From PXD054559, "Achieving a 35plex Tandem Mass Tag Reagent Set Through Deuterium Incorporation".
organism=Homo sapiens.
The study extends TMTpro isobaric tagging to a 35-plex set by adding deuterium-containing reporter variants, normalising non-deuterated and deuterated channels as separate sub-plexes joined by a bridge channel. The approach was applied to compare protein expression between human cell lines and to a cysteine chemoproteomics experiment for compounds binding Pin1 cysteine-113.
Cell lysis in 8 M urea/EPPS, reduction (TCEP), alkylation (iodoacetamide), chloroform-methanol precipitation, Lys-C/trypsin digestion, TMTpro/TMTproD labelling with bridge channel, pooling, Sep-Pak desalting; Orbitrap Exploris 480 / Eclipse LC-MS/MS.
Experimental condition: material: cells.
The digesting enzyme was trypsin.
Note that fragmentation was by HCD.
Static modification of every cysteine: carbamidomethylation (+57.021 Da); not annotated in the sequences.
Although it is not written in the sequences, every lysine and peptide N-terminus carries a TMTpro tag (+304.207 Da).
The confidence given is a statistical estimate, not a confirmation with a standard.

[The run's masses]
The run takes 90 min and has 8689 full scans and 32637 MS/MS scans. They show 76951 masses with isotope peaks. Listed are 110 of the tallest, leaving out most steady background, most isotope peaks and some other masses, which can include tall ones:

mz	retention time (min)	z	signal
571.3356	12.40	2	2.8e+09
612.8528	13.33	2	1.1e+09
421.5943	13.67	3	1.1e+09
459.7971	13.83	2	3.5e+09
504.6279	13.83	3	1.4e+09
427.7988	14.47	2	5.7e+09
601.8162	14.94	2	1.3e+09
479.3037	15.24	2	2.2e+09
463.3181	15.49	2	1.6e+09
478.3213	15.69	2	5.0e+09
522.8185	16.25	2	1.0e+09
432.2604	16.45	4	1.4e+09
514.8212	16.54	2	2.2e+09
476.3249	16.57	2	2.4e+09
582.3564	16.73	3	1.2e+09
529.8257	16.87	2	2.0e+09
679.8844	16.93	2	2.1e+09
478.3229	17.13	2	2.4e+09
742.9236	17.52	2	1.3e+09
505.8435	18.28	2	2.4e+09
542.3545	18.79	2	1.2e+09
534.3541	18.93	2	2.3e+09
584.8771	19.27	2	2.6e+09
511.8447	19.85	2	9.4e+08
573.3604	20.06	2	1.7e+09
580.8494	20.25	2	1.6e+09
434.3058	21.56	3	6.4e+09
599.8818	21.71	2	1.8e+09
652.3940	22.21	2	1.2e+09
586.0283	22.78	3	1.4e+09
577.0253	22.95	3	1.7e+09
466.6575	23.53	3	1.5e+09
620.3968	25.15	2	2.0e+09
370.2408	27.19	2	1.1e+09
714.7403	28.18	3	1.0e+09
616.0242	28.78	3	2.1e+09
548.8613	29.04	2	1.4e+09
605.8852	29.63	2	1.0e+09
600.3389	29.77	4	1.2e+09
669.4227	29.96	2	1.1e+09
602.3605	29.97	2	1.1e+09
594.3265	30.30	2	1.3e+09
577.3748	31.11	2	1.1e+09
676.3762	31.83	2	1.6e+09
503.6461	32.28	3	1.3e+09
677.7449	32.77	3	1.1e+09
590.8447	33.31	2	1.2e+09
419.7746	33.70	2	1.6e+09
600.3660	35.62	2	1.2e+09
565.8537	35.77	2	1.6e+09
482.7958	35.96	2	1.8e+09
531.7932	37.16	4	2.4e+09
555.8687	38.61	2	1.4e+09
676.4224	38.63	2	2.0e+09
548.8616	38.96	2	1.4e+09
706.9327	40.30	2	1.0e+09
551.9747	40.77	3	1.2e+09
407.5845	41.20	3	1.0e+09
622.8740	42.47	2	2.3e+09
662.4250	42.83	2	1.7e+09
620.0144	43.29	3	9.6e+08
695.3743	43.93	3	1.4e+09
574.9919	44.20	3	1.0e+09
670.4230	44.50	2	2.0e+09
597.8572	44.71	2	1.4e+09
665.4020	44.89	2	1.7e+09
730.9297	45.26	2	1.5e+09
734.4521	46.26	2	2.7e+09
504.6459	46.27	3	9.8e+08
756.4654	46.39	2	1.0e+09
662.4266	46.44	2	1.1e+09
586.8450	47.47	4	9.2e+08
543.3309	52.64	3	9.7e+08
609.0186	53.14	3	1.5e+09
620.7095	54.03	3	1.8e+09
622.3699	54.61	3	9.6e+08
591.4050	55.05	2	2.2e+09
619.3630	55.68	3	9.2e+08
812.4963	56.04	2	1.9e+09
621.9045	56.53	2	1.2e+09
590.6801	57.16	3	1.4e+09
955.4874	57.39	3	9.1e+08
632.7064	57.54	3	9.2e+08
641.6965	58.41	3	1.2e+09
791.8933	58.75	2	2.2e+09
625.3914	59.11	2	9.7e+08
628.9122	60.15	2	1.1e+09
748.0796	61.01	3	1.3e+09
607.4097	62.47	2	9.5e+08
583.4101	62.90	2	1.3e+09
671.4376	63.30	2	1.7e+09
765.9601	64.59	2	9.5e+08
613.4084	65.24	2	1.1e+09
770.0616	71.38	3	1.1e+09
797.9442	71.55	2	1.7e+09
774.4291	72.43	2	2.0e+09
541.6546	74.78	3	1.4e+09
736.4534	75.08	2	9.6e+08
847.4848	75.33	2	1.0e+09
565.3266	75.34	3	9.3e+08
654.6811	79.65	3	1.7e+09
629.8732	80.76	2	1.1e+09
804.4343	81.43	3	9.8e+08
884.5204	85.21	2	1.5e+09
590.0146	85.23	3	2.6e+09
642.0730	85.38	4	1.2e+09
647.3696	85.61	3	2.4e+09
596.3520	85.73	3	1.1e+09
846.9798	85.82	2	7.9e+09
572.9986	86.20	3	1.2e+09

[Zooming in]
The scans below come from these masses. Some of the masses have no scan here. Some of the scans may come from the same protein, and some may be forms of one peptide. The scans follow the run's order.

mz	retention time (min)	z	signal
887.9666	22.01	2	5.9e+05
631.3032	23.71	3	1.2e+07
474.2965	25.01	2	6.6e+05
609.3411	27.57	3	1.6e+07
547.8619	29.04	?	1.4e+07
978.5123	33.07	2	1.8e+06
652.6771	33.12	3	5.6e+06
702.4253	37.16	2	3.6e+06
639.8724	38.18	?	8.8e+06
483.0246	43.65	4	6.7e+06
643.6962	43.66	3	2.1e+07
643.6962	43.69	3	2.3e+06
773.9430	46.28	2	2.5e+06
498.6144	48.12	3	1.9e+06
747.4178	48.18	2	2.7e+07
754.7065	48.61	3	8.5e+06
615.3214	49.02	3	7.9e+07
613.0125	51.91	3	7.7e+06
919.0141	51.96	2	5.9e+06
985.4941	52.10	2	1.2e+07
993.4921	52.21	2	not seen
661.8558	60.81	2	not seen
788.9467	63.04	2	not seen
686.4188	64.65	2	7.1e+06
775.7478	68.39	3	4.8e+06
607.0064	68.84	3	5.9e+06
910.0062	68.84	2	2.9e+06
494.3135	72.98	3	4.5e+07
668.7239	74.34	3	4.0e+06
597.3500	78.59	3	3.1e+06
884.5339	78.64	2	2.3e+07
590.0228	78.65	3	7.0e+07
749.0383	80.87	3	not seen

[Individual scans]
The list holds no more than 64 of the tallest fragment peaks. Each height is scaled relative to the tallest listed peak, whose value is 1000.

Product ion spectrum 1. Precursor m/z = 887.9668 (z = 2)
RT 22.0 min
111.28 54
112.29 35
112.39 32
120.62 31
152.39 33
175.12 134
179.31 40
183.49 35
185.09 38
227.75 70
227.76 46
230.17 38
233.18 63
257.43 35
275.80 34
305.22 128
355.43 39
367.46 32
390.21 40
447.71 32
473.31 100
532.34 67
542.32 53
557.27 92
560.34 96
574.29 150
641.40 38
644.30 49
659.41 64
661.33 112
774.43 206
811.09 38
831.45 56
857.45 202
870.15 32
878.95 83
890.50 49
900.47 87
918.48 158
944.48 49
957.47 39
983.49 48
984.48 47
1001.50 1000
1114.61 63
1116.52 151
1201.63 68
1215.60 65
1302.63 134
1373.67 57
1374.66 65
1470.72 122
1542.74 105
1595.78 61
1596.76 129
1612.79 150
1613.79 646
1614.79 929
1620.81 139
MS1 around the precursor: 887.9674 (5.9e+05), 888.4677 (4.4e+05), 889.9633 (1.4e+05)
Peak assignments: 175.12 y1, 390.21 y3, 574.29 y5, 661.33 y6, 857.45 y8, 944.48 y9, 1001.50 y10, 1116.52 y11, 1215.60 y12, 1302.63 y13, 1373.67 y14, 473.31 b2, 560.34 b3, 659.41 b4, 774.43 b5, 831.45 b6, 918.48 b7, 1114.61 b9, 1201.63 b10, 557.27 y5-17, 644.30 y6-17, 983.49 y10-18, 984.48 y10-17, 542.32 b3-18, 641.40 b4-18, 900.47 b7-18, 532.34 a3, 878.95 prec-18(2+), 185.09 internal-SP, 305.22 cleaved tag
Plausible peptides:
1) PASVDGSPVSPSTNR, almost certain, 99%
From: Insulin receptor substrate 1 (IRS1, P35568)

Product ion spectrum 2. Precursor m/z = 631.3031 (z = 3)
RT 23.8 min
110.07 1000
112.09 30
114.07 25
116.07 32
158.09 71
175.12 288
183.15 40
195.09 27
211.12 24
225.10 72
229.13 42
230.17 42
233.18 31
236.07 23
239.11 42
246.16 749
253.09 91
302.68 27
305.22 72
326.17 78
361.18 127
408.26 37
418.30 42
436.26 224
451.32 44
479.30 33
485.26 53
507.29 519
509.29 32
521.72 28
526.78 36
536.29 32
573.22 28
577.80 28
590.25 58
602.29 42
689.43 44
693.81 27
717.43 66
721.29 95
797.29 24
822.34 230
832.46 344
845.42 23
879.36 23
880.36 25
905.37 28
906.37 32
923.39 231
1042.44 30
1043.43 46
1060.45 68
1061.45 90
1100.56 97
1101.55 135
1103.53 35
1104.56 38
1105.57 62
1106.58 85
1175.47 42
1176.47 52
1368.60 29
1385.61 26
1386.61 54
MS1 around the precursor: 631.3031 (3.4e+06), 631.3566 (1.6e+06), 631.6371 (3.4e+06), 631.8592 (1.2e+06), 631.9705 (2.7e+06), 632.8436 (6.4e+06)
Peak assignments: 175.12 y1, 246.16 y2, 361.18 y3, 590.25 y5, 721.29 y6, 822.34 y7, 923.39 y8, 1060.45 y9, 1175.47 y10, 1385.61 y12, 436.26 b1, 507.29 b2, 717.43 b4, 832.46 b5, 485.26 b6(2+), 158.09 y1-17, 229.13 y2-17, 573.22 y5-17, 905.37 y8-18, 1042.44 y9-18, 521.72 y9-18(2+), 526.78 b7-18(2+), 408.26 a1, 479.30 a2, 689.43 a4, 211.12 internal-HT-28, 225.10 internal-DH-28, 239.11 internal-HT, 253.09 internal-DH, 326.17 internal-PID, 110.07 Imm-H, 112.09 Imm-R-17, 305.22 cleaved tag, 906.37 y8-18 iso1, 1061.45 y9 iso1, 1176.47 y10 iso1
Plausible peptides:
1) MAPIDHTTMNDDAR, almost certain, 99%
From: Protein AATF (AATF, Q9NY61)

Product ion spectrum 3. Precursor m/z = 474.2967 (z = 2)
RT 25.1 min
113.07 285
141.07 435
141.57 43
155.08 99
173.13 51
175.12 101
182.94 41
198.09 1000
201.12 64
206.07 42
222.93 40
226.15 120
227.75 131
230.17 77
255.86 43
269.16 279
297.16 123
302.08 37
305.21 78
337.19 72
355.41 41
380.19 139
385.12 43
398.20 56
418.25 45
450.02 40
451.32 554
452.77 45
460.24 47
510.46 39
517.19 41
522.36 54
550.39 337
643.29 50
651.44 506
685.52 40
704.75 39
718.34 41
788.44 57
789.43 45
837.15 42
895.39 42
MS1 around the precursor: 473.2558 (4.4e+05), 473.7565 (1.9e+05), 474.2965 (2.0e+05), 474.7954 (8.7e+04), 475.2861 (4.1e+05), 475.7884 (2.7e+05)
Peak assignments: none
Plausible peptides: unassigned

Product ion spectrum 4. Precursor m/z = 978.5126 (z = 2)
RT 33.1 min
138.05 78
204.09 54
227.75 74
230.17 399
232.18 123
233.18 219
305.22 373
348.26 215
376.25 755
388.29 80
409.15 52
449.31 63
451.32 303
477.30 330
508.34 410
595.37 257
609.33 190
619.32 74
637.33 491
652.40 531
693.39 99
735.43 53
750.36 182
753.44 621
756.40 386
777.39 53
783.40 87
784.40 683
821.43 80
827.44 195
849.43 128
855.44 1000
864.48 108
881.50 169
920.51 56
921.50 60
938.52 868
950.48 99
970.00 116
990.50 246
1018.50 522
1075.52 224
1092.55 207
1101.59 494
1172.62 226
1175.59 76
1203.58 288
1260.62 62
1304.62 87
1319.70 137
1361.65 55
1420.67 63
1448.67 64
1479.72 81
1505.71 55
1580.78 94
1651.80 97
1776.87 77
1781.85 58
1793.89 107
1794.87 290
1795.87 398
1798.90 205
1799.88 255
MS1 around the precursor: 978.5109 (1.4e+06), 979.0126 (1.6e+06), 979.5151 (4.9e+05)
Peak assignments: 451.32 y1, 508.34 y2, 595.37 y3, 652.40 y4, 753.44 y5, 881.50 y6, 938.52 y7, 1101.59 y8, 1172.62 y9, 1319.70 y10, 1479.72 y11, 1580.78 y12, 376.25 b1, 477.30 b2, 637.33 b3, 784.40 b4, 855.44 b5, 1018.50 b6, 1075.52 b7, 1203.58 b8, 1304.62 b9, 1361.65 b10, 1448.67 b11, 1505.71 b12, 735.43 y5-18, 864.48 y6-17, 920.51 y7-18, 921.50 y7-17, 619.32 b3-18, 348.26 a1, 449.31 a2, 609.33 a3, 756.40 a4, 827.44 a5, 990.50 a6, 1175.59 a8, 970.00 prec-17(2+), 409.15 internal-TCF, 305.22 cleaved tag
Plausible peptides:
1) ATCFAYGQTGSGK, almost certain, 99%
From: Kinesin-like protein KIF2A (KIF2A, O00139) (or a close relative)

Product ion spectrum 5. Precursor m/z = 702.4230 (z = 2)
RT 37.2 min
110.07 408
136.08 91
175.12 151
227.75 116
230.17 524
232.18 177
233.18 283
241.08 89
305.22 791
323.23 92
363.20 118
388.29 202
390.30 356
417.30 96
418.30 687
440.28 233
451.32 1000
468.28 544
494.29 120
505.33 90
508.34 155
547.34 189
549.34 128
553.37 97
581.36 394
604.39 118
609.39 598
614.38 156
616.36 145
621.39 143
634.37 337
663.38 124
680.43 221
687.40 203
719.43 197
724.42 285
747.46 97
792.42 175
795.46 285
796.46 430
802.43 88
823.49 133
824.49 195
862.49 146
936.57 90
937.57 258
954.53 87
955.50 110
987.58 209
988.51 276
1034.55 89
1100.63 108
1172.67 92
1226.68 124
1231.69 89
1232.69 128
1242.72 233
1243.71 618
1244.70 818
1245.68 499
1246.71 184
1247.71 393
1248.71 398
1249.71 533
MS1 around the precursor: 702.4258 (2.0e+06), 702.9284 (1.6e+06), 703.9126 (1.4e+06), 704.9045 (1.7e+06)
Peak assignments: 451.32 y1, 609.39 y3, 724.42 y4, 823.49 y5, 936.57 y6, 468.28 b1, 581.36 b2, 680.43 b3, 795.46 b4, 440.28 a1, 553.37 a2, 136.08 Imm-Y, 305.22 cleaved tag
Plausible peptides:
1) YLVDGTK, highly likely, 95%
From: Protein AATF (AATF, Q9NY61)

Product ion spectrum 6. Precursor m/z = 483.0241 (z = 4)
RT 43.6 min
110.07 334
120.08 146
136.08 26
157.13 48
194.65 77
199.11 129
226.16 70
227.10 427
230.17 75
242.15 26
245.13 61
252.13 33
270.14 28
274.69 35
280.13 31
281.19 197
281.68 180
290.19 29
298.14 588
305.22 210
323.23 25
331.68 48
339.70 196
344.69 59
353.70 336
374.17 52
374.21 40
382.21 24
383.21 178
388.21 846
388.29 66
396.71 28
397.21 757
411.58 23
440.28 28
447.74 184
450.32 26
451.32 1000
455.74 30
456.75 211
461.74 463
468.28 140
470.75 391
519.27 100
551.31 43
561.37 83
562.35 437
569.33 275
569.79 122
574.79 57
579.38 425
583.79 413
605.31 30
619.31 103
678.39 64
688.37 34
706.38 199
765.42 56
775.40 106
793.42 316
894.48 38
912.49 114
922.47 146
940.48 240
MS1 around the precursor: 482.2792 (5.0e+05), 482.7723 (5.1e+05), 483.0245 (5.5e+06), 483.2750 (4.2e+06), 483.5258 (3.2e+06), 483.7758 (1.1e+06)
Peak assignments: 451.32 y1, 226.16 y1(2+), 579.38 y2, 290.19 y2(2+), 468.28 b1, 569.33 b2, 706.38 b3, 353.70 b3(2+), 793.42 b4, 397.21 b4(2+), 940.48 b5, 470.75 b5(2+), 519.27 b6(2+), 583.79 b7(2+), 619.31 b8(2+), 561.37 y2-18, 562.35 y2-17, 281.68 y2-17(2+), 551.31 b2-18, 688.37 b3-18, 344.69 b3-18(2+), 775.40 b4-18, 388.21 b4-18(2+), 922.47 b5-18, 461.74 b5-18(2+), 574.79 b7-18(2+), 440.28 a1, 678.39 a3, 765.42 a4, 912.49 a5, 199.11 internal-PE-28, 227.10 internal-PE, 242.15 internal-LQ, 245.13 internal-FP, 280.13 internal-PEA-18, 298.14 internal-PEA, 374.17 internal-FPE, 110.07 Imm-H, 120.08 Imm-F, 136.08 Imm-Y, 305.22 cleaved tag
Plausible peptides:
1) YTHSFPEALQK, almost certain, 99%
From: NAD kinase 2, mitochondrial (NADK2, Q4G0N4)

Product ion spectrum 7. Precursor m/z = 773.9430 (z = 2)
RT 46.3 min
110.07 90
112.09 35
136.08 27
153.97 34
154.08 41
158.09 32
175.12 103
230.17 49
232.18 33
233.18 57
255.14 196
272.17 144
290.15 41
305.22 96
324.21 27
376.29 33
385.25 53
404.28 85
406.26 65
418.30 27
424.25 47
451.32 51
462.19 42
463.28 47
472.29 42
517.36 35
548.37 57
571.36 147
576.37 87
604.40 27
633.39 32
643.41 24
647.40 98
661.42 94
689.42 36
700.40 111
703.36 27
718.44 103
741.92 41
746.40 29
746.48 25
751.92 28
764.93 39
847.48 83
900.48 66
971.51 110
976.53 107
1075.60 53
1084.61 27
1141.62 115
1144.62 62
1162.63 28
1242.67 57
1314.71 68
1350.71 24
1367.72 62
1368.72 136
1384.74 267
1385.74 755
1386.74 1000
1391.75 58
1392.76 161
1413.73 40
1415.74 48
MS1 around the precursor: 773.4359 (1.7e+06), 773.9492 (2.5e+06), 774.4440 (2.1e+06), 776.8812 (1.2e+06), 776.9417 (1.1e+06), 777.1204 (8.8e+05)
Peak assignments: 175.12 y1, 272.17 y2, 385.25 y3, 472.29 y4, 571.36 y5, 700.40 y6, 900.48 y8, 971.51 y9, 1084.61 y10, 1141.62 y11, 406.26 b1, 463.28 b2, 576.37 b3, 647.40 b4, 718.44 b5, 847.48 b6, 976.53 b7, 1075.60 b8, 1162.63 b9, 158.09 y1-17, 255.14 y2-17, 1144.62 b9-18, 548.37 a3, 764.93 prec-18(2+), 112.09 Imm-R-17, 305.22 cleaved tag
Plausible peptides:
1) TGIAAEEVSLPR, almost certain, 99%
From: Insulin receptor substrate 1 (IRS1, P35568)

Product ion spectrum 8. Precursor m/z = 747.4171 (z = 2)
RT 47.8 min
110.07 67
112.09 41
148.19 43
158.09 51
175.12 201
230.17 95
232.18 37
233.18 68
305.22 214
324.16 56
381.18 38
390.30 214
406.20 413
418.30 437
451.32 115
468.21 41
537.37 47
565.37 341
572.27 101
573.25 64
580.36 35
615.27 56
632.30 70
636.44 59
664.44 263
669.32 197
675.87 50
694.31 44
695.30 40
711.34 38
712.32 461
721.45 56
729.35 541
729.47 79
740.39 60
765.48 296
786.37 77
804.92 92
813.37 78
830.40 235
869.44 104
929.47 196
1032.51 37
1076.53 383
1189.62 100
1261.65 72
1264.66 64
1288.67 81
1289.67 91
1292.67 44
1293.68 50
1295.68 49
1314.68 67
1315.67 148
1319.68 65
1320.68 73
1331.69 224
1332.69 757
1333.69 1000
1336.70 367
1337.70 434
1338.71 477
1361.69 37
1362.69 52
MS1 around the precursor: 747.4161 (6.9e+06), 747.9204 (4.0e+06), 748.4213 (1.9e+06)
Peak assignments: 175.12 y1, 406.20 y4, 632.30 y6, 729.35 y7, 830.40 y8, 929.47 y9, 1076.53 y10, 418.30 b1, 565.37 b2, 664.44 b3, 765.48 b4, 158.09 y1-17, 615.27 y6-17, 711.34 y7-18, 712.32 y7-17, 813.37 y8-17, 390.30 a1, 537.37 a2, 636.44 a3, 324.16 internal-PPE, 381.18 internal-PPEG, 468.21 internal-PPEGS, 112.09 Imm-R-17, 305.22 cleaved tag
Plausible peptides:
1) LFVTPPEGSSR, almost certain, 99%
From: Ensconsin (MAP7, Q14244)

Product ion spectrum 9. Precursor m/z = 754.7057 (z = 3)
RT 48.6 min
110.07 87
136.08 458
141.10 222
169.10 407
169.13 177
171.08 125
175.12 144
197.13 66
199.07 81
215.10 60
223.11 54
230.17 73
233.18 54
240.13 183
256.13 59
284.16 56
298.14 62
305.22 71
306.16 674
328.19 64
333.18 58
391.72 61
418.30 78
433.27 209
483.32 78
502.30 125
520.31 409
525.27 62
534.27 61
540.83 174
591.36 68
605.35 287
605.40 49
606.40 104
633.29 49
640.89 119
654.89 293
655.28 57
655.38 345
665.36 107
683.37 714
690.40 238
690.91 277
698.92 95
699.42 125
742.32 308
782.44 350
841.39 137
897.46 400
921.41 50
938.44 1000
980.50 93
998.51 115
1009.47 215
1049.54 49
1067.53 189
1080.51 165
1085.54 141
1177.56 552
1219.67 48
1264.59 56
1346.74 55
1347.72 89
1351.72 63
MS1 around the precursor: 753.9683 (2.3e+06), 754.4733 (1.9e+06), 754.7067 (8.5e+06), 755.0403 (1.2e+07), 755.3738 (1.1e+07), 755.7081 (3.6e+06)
Peak assignments: 175.12 y1, 306.16 y2, 655.28 y5, 742.32 y6, 841.39 y7, 938.44 y8, 1009.47 y9, 1080.51 y10, 1177.56 y11, 1264.59 y12, 433.27 b1, 520.31 b2, 683.37 b3, 782.44 b4, 897.46 b5, 998.51 b6, 1085.54 b7, 921.41 y8-17, 502.30 b2-18, 665.36 b3-18, 980.50 b6-18, 1067.53 b7-18, 141.10 internal-PA-28, 169.10 internal-PA, 169.13 internal-PV-28, 197.13 internal-PV, 215.10 internal-VD, 240.13 internal-PAA, 256.13 internal-SPA, 284.16 internal-PVS, 633.29 internal-PVSYAD, 136.08 Imm-Y, 305.22 cleaved tag
Plausible peptides:
1) QSYVDTSPAAPVSYADMR, almost certain, 99%
From: Insulin receptor substrate 1 (IRS1, P35568)

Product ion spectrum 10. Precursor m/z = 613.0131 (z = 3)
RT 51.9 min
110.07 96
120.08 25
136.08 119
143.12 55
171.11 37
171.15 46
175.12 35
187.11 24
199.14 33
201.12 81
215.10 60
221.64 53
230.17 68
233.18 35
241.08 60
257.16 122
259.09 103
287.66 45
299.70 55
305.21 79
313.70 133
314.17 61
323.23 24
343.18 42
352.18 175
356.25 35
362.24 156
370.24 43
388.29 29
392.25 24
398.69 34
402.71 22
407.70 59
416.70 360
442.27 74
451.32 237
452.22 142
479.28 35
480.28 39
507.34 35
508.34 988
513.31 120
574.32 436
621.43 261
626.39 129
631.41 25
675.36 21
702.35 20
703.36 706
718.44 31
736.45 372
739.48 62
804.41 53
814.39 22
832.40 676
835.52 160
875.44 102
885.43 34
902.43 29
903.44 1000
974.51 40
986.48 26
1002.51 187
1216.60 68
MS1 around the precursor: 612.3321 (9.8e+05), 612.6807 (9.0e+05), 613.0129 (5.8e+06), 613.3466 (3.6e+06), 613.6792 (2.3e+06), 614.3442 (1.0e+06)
Peak assignments: 451.32 y1, 508.34 y2, 621.43 y3, 736.45 y4, 835.52 y5, 362.24 b1, 574.32 b3, 703.36 b4, 832.40 b5, 903.44 b6, 1002.51 b7, 1216.60 b9, 718.44 y4-18, 814.39 b5-18, 885.43 b6-18, 675.36 a4, 804.41 a5, 875.44 a6, 974.51 a7, 143.12 internal-AV-28, 171.11 internal-AV, 171.15 internal-VV-28, 187.11 internal-VD-28, 199.14 internal-VV, 215.10 internal-VD, 241.08 internal-EE-18, 259.09 internal-EE, 314.17 internal-VVD, 305.21 cleaved tag
Plausible peptides:
1) GPDEEAVVDLGK, almost certain, 99%
From: Sodium bicarbonate cotransporter 3 (SLC4A7, Q9Y6M7)

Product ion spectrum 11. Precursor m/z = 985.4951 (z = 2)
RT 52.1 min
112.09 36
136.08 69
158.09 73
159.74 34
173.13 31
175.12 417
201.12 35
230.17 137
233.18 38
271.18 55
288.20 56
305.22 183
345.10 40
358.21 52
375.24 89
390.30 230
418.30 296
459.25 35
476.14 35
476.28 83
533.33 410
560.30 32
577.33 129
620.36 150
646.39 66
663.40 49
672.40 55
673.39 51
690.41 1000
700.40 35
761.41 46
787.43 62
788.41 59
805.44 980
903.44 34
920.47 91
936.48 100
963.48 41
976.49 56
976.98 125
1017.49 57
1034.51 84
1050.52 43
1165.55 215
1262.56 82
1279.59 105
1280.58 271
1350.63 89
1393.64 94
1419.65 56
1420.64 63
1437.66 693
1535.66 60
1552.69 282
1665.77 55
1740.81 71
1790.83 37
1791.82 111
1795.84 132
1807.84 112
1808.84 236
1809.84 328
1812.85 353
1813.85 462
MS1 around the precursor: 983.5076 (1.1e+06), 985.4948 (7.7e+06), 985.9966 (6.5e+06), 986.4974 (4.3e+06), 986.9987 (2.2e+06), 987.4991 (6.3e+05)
Peak assignments: 175.12 y1, 288.20 y2, 375.24 y3, 476.28 y4, 577.33 y5, 690.41 y6, 920.47 y8, 1034.51 y9, 1279.59 y11, 1350.63 y12, 1437.66 y13, 1552.69 y14, 418.30 b1, 533.33 b2, 620.36 b3, 805.44 b5, 936.48 b6, 1050.52 b7, 1165.55 b8, 1280.58 b9, 1393.64 b10, 158.09 y1-17, 271.18 y2-17, 358.21 y3-17, 459.25 y4-17, 560.30 y5-17, 672.40 y6-18, 903.44 y8-17, 1017.49 y9-17, 1419.65 y13-18, 1420.64 y13-17, 1535.66 y14-17, 673.39 b4-18, 787.43 b5-18, 788.41 b5-17, 1262.56 b9-18, 1665.77 b13-17, 390.30 a1, 976.49 prec-18(2+), 976.98 prec-17(2+), 173.13 internal-SL-28, 201.12 internal-SL, 345.10 internal-NDD, 476.14 internal-MNDD, 112.09 Imm-R-17, 305.22 cleaved tag
Plausible peptides:
1) IDSANMNDDITTSLR, almost certain, 99%
From: Exosome complex exonuclease RRP44 (DIS3, Q9Y2L1)

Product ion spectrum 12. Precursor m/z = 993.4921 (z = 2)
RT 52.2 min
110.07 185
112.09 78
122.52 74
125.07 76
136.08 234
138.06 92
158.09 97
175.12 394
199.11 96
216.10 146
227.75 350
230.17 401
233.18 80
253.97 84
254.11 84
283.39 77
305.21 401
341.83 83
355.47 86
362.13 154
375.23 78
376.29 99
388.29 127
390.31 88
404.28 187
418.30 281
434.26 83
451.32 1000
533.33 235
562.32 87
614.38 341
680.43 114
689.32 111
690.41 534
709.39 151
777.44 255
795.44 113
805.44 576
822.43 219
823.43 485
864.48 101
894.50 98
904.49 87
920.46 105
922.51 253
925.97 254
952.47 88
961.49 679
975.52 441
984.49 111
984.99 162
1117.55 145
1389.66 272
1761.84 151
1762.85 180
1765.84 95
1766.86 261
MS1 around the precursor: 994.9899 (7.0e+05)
Against scan 11, the neutral mass is about 15.99 Da heavier. Recurring here: that scan's b1, b2, b5, y1, y3, y6 and y8. Moved by the same mass: scan 11's b6 to 952.47.
Peak assignments: 175.12 y1, 375.23 y3, 690.41 y6, 920.46 y8, 418.30 b1, 533.33 b2, 805.44 b5, 952.47 b6, 158.09 y1-17, 1117.55 y10-64, 1389.66 y13-64, 390.31 a1, 777.44 a5, 961.49 prec-64(2+), 984.49 prec-18(2+), 112.09 Imm-R-17, 305.21 cleaved tag, 984.99 prec-18(2+) iso1
Plausible peptides:
1) IDSANM(ox)NDDITTSLR, almost certain, 99%
From: Exosome complex exonuclease RRP44 (DIS3, Q9Y2L1)

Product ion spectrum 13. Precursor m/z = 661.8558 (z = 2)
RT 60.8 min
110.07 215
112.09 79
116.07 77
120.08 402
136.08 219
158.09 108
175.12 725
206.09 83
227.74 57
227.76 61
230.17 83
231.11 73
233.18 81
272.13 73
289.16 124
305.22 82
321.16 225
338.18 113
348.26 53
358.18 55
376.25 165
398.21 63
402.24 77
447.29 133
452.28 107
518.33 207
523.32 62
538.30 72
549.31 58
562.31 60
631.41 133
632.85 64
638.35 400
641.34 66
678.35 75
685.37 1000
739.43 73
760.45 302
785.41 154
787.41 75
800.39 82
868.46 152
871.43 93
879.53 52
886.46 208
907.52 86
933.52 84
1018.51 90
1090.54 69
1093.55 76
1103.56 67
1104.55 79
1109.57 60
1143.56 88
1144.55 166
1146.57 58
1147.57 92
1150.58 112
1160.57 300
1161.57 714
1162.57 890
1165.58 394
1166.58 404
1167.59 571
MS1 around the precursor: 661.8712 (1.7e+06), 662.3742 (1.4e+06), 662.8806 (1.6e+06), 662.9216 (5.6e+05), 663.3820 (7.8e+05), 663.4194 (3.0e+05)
Peak assignments: 175.12 y1, 338.18 y2, 538.30 y4, 685.37 y5, 800.39 y6, 871.43 y7, 452.28 b1, 523.32 b2, 638.35 b3, 785.41 b4, 886.46 b5, 158.09 y1-17, 321.16 y2-17, 868.46 b5-18, 112.09 Imm-R-17, 120.08 Imm-F, 136.08 Imm-Y, 305.22 cleaved tag
Plausible peptides:
1) FADFTVYR, almost certain, 99%
From: Protein AATF (AATF, Q9NY61)

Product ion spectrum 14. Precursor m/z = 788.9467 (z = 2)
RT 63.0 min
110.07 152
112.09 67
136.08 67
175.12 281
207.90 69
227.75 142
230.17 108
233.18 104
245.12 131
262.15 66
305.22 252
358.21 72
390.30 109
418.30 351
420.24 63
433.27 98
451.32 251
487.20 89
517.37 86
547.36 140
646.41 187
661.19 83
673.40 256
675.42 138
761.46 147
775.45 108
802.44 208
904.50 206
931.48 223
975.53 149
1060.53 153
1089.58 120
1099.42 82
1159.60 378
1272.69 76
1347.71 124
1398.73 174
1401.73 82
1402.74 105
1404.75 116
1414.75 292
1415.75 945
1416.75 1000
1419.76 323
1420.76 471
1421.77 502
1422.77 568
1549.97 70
Peak assignments: 175.12 y1, 262.15 y2, 673.40 y6, 802.44 y7, 931.48 y8, 1060.53 y9, 1159.60 y10, 418.30 b1, 517.37 b2, 646.41 b3, 775.45 b4, 904.50 b5, 975.53 b6, 1089.58 b7, 245.12 y2-17, 358.21 y3-17, 390.30 a1, 487.20 internal-VEEE, 112.09 Imm-R-17, 305.22 cleaved tag
Plausible peptides:
1) LVEEEANLLSR, almost certain, 99%
From: Microtubule cross-linking factor 2 (MTCL2, O94964)

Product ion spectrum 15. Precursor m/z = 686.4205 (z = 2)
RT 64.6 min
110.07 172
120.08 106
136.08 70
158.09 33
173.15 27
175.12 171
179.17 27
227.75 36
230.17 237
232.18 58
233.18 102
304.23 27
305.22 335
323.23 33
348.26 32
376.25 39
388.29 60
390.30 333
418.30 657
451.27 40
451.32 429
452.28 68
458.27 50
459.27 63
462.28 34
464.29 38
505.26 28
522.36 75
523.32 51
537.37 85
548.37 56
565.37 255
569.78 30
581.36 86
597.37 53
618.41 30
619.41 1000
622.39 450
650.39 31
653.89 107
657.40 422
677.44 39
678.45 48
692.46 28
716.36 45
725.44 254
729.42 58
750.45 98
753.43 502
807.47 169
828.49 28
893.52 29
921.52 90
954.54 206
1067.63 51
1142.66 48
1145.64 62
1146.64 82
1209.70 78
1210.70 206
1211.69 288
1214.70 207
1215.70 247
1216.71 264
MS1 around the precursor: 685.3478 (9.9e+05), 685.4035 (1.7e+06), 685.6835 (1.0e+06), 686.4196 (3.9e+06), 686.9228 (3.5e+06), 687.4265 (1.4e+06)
Peak assignments: 451.32 y1, 522.36 y2, 619.41 y3, 750.45 y4, 807.47 y5, 954.54 y6, 418.30 b1, 565.37 b2, 622.39 b3, 753.43 b4, 921.52 b6, 390.30 a1, 537.37 a2, 725.44 a4, 893.52 a6, 120.08 Imm-F, 305.22 cleaved tag
Plausible peptides:
1) LFGMPAK, almost certain, 99%
From: Sodium bicarbonate cotransporter 3 (SLC4A7, Q9Y6M7) (or a close relative)

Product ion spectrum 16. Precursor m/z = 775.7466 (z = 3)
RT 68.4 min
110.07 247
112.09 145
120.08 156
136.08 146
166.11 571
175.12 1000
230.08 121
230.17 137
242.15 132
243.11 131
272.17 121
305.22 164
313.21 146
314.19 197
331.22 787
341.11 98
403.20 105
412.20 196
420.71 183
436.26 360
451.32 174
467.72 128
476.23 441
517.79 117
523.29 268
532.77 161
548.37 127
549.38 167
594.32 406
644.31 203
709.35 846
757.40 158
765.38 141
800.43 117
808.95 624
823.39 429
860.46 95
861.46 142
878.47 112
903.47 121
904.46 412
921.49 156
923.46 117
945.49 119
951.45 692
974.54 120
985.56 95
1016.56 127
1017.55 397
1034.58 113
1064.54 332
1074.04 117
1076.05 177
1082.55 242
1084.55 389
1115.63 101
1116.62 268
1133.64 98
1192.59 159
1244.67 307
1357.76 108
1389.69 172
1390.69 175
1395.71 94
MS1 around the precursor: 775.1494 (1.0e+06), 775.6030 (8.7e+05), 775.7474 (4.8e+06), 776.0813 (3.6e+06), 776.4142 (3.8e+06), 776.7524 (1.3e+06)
Peak assignments: 175.12 y1, 331.22 y2, 166.11 y2(2+), 921.49 y7, 1034.58 y8, 517.79 y8(2+), 1133.64 y9, 808.95 y13(2+), 945.49 y16(2+), 436.26 b1, 523.29 b2, 594.32 b3, 709.35 b4, 823.39 b5, 951.45 b6, 1064.54 b7, 1192.59 b8, 313.21 y2-18, 314.19 y2-17, 644.31 y5-17, 757.40 y6-17, 903.47 y7-18, 904.46 y7-17, 1016.56 y8-18, 1017.55 y8-17, 1115.63 y9-18, 1116.62 y9-17, 1244.67 y10-17, 1357.76 y11-17, 800.43 y13-17(2+), 923.46 a6, 230.08 internal-DN, 242.15 internal-QL, 243.11 internal-NQ, 112.09 Imm-R-17, 120.08 Imm-F, 305.22 cleaved tag
Plausible peptides:
1) MSADNQLQVIFITNDRR, almost certain, 99%
From: Exosome complex exonuclease RRP44 (DIS3, Q9Y2L1)

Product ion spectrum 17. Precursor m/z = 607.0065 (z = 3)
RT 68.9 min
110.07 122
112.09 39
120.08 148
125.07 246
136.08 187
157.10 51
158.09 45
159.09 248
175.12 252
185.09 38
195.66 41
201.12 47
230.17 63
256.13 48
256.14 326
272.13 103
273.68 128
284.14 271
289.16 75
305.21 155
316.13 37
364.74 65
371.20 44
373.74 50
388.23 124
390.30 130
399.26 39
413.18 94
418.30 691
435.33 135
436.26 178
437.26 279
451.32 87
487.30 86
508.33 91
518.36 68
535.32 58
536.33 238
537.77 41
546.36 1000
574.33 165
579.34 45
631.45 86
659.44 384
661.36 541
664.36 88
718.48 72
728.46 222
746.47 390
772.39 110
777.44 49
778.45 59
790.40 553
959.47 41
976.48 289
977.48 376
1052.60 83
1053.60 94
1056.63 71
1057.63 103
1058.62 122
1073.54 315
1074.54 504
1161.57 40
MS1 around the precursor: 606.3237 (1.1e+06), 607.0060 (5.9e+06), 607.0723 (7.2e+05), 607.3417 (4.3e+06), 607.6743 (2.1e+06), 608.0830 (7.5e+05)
Peak assignments: 175.12 y1, 289.16 y2, 388.23 y3, 487.30 y4, 574.33 y5, 661.36 y6, 790.40 y7, 976.48 y8, 1073.54 y9, 418.30 b1, 546.36 b2, 659.44 b3, 746.47 b4, 158.09 y1-17, 272.13 y2-17, 371.20 y3-17, 772.39 y7-18, 728.46 b4-18, 390.30 a1, 518.36 a2, 631.45 a3, 718.48 a4, 157.10 internal-SP-28, 185.09 internal-SP, 201.12 internal-LS, 256.14 internal-PW-28, 284.14 internal-PW, 316.13 internal-WE, 413.18 internal-PWE, 112.09 Imm-R-17, 159.09 Imm-W, 305.21 cleaved tag
Plausible peptides:
1) LQLSPWESSVVNR, almost certain, 99%
From: Ensconsin (MAP7, Q14244)

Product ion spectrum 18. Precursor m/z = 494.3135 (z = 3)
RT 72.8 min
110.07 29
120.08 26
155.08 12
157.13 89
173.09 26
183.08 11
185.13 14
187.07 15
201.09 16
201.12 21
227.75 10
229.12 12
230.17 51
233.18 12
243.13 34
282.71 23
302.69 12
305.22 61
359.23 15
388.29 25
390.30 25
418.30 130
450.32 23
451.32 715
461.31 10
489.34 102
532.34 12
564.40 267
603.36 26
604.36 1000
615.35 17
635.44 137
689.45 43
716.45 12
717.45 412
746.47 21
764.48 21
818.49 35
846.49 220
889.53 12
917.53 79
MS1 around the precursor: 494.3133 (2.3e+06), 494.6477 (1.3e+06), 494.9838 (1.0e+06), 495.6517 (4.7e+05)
Peak assignments: 451.32 y1, 564.40 y2, 282.71 y2(2+), 635.44 y3, 764.48 y4, 418.30 b1, 489.34 b2, 604.36 b3, 717.45 b4, 846.49 b5, 917.53 b6, 746.47 y4-18, 390.30 a1, 689.45 a4, 818.49 a5, 889.53 a6, 157.13 internal-AL-28, 173.09 internal-EA-28, 183.08 internal-EA-18, 185.13 internal-AL, 187.07 internal-AD, 201.09 internal-EA, 201.12 internal-DI-28, 229.12 internal-DI, 243.13 internal-IE, 305.22 cleaved tag
Plausible peptides:
1) IADIEALK, more likely than not, 80%
2) LADLEALK, less likely, 20%
Leucine and isoleucine cannot be told apart here.
From: Ubiquitin carboxyl-terminal hydrolase 34 (USP34, Q70CQ2) (or a close relative)

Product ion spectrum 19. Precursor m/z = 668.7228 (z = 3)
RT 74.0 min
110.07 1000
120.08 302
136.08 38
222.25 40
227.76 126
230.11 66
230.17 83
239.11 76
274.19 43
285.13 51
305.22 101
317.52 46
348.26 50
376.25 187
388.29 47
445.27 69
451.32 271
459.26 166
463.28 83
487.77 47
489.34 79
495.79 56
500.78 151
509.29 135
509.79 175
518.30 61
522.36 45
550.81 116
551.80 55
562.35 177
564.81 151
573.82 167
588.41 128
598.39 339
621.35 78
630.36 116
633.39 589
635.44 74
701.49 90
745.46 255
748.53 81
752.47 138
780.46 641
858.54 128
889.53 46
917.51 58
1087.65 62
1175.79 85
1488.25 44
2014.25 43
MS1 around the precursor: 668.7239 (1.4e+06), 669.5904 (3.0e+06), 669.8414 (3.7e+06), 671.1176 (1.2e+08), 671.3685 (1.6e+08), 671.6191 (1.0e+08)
Peak assignments: 451.32 y1, 598.39 y2, 745.46 y3, 858.54 y4, 1087.65 y6, 376.25 b1, 463.28 b2, 562.35 b3, 633.39 b4, 780.46 b5, 917.51 b6, 459.26 b6(2+), 509.79 b7(2+), 573.82 b8(2+), 630.36 b9(2+), 500.78 b7-18(2+), 564.81 b8-18(2+), 621.35 b9-18(2+), 348.26 a1, 752.47 a5, 889.53 a6, 230.11 internal-TQ, 239.11 internal-HT, 285.13 internal-FH, 110.07 Imm-H, 120.08 Imm-F, 305.22 cleaved tag
Plausible peptides:
1) ASVAFHTQLFFK, almost certain, 99%
From: Exosome complex exonuclease RRP44 (DIS3, Q9Y2L1)

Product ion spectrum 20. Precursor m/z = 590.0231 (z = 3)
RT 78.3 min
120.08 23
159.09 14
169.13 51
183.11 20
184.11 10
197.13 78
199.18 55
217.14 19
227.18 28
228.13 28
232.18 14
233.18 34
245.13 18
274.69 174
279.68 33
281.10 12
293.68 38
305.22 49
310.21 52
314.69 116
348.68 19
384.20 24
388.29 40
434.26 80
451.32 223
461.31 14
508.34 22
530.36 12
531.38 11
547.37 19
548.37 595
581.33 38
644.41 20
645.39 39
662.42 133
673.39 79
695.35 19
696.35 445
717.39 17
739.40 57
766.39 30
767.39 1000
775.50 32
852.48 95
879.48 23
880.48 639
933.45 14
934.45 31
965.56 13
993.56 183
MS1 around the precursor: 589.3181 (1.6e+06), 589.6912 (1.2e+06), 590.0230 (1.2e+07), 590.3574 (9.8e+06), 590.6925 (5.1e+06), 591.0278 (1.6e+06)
Peak assignments: 451.32 y1, 548.37 y2, 274.69 y2(2+), 662.42 y3, 775.50 y4, 434.26 b1, 581.33 b2, 696.35 b3, 767.39 b4, 880.48 b5, 993.56 b6, 530.36 y2-18, 644.41 y3-18, 645.39 y3-17, 739.40 a4, 852.48 a5, 965.56 a6, 199.18 internal-IL-28, 227.18 internal-IL, 228.13 internal-IN, 120.08 Imm-F, 305.22 cleaved tag
Plausible peptides:
1) EFDAILINPK, almost certain, 99%
From: Guanine deaminase (GDA, Q9Y2T3)

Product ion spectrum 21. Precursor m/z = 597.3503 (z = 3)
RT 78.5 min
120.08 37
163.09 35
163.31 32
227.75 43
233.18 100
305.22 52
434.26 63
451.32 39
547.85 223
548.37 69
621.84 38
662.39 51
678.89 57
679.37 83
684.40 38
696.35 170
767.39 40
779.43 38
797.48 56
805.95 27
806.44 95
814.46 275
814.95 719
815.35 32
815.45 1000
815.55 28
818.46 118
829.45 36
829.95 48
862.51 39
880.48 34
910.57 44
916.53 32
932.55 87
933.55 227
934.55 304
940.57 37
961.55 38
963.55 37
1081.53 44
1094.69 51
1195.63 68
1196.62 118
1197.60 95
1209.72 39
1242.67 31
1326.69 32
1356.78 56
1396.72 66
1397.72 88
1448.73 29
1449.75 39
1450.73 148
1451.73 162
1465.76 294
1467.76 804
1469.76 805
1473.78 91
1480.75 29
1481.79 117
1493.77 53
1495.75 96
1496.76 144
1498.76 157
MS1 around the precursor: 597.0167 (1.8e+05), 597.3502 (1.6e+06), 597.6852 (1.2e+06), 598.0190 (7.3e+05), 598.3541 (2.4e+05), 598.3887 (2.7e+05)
Peak assignments: none
Plausible peptides: none found

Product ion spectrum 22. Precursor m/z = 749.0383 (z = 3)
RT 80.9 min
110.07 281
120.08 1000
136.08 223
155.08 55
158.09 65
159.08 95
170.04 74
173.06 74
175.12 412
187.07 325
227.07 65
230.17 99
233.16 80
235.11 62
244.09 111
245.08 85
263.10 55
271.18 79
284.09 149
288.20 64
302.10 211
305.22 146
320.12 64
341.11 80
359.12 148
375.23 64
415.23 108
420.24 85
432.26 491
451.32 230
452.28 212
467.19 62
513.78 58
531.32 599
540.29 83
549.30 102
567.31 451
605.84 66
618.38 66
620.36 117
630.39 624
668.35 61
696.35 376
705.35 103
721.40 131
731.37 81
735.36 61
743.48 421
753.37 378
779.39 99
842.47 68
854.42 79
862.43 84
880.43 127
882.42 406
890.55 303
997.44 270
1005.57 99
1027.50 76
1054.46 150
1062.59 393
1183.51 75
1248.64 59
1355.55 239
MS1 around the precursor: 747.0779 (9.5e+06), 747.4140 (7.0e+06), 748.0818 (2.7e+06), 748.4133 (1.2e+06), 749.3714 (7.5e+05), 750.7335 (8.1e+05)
Peak assignments: 175.12 y1, 288.20 y2, 375.23 y3, 432.26 y4, 531.32 y5, 630.39 y6, 743.48 y7, 890.55 y8, 1005.57 y9, 1062.59 y10, 452.28 b1, 567.31 b2, 696.35 b3, 753.37 b4, 882.42 b5, 997.44 b6, 1054.46 b7, 1183.51 b8, 1355.55 b10, 158.09 y1-17, 271.18 y2-17, 415.23 y4-17, 549.30 b2-18, 735.36 b4-18, 668.35 a3, 854.42 a5, 159.08 internal-EG-28, 173.06 internal-DG, 187.07 internal-EG, 227.07 internal-DE-18, 235.11 internal-DF-28, 244.09 internal-GEG, 245.08 internal-DE, 263.10 internal-DF, 284.09 internal-DEG-18, 302.10 internal-DEG, 320.12 internal-GDF, 359.12 internal-GEDG, 120.08 Imm-F, 305.22 cleaved tag
Plausible peptides:
1) FDEGEDGEGDFLVVGSIR, almost certain, 99%
From: Protein AATF (AATF, Q9NY61)

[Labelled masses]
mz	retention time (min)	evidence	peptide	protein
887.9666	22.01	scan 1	PASVDGSPVSPSTNR	IRS1
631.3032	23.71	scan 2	MAPIDHTTMNDDAR	AATF
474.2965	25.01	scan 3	unassigned	-
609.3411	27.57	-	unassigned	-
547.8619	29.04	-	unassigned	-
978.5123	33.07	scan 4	ATCFAYGQTGSGK	KIF2A (or a close relative)
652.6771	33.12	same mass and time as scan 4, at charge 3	ATCFAYGQTGSGK	KIF2A (or a close relative)
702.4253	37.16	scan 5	YLVDGTK	AATF
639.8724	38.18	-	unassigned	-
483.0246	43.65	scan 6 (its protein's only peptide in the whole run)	YTHSFPEALQK	NADK2 (rests on one peptide)
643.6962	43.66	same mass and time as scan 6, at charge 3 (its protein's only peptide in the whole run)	YTHSFPEALQK	NADK2 (rests on one peptide)
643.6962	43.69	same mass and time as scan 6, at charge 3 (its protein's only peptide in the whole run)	YTHSFPEALQK	NADK2 (rests on one peptide)
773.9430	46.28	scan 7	TGIAAEEVSLPR	IRS1
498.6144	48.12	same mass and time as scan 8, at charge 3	LFVTPPEGSSR	MAP7
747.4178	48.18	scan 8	LFVTPPEGSSR	MAP7
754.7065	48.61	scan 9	QSYVDTSPAAPVSYADMR	IRS1
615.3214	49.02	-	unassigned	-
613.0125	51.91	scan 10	GPDEEAVVDLGK	SLC4A7
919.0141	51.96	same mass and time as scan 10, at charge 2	GPDEEAVVDLGK	SLC4A7
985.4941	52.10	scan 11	IDSANMNDDITTSLR	DIS3
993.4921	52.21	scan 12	IDSANM(ox)NDDITTSLR	DIS3
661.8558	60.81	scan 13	FADFTVYR	AATF
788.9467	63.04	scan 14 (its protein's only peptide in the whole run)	LVEEEANLLSR	MTCL2 (rests on one peptide)
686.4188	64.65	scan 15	LFGMPAK	SLC4A7 (or a close relative)
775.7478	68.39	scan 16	MSADNQLQVIFITNDRR	DIS3
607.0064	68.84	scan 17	LQLSPWESSVVNR	MAP7
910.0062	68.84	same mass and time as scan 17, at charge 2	LQLSPWESSVVNR	MAP7
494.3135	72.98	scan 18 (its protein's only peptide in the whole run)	IADIEALK (I or L uncertain)	USP34 (or a close relative) (rests on one peptide)
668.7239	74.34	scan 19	ASVAFHTQLFFK	DIS3
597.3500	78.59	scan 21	unassigned	-
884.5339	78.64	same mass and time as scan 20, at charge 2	EFDAILINPK	GDA
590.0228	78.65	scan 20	EFDAILINPK	GDA
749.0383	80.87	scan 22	FDEGEDGEGDFLVVGSIR	AATF

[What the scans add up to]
- Scans 1, 7 and 9: 3 peptides of Insulin receptor substrate 1 (IRS1, P35568). These scans cover residues 339-353 and 999-1028 of its 1242 residues.
- Scans 2, 5, 13 and 22: 4 peptides of Protein AATF (AATF, Q9NY61). These scans cover residues 40-57, 305-311, 356-363 and 527-540 of its 560 residues.
- Scans 8 and 17: 2 peptides of Ensconsin (MAP7, Q14244). These scans cover residues 216-228 and 274-284 of its 749 residues.
- Scans 10 and 15: 2 peptides of Sodium bicarbonate cotransporter 3 (SLC4A7, Q9Y6M7). These scans cover residues 12-23 and 1060-1066 of its 1214 residues. 1 of the peptides could also come from a close relative.
- Scans 11, 12, 16 and 19: 3 peptides of Exosome complex exonuclease RRP44 (DIS3, Q9Y2L1). These scans cover residues 163-179, 597-611 and 830-841 of its 958 residues.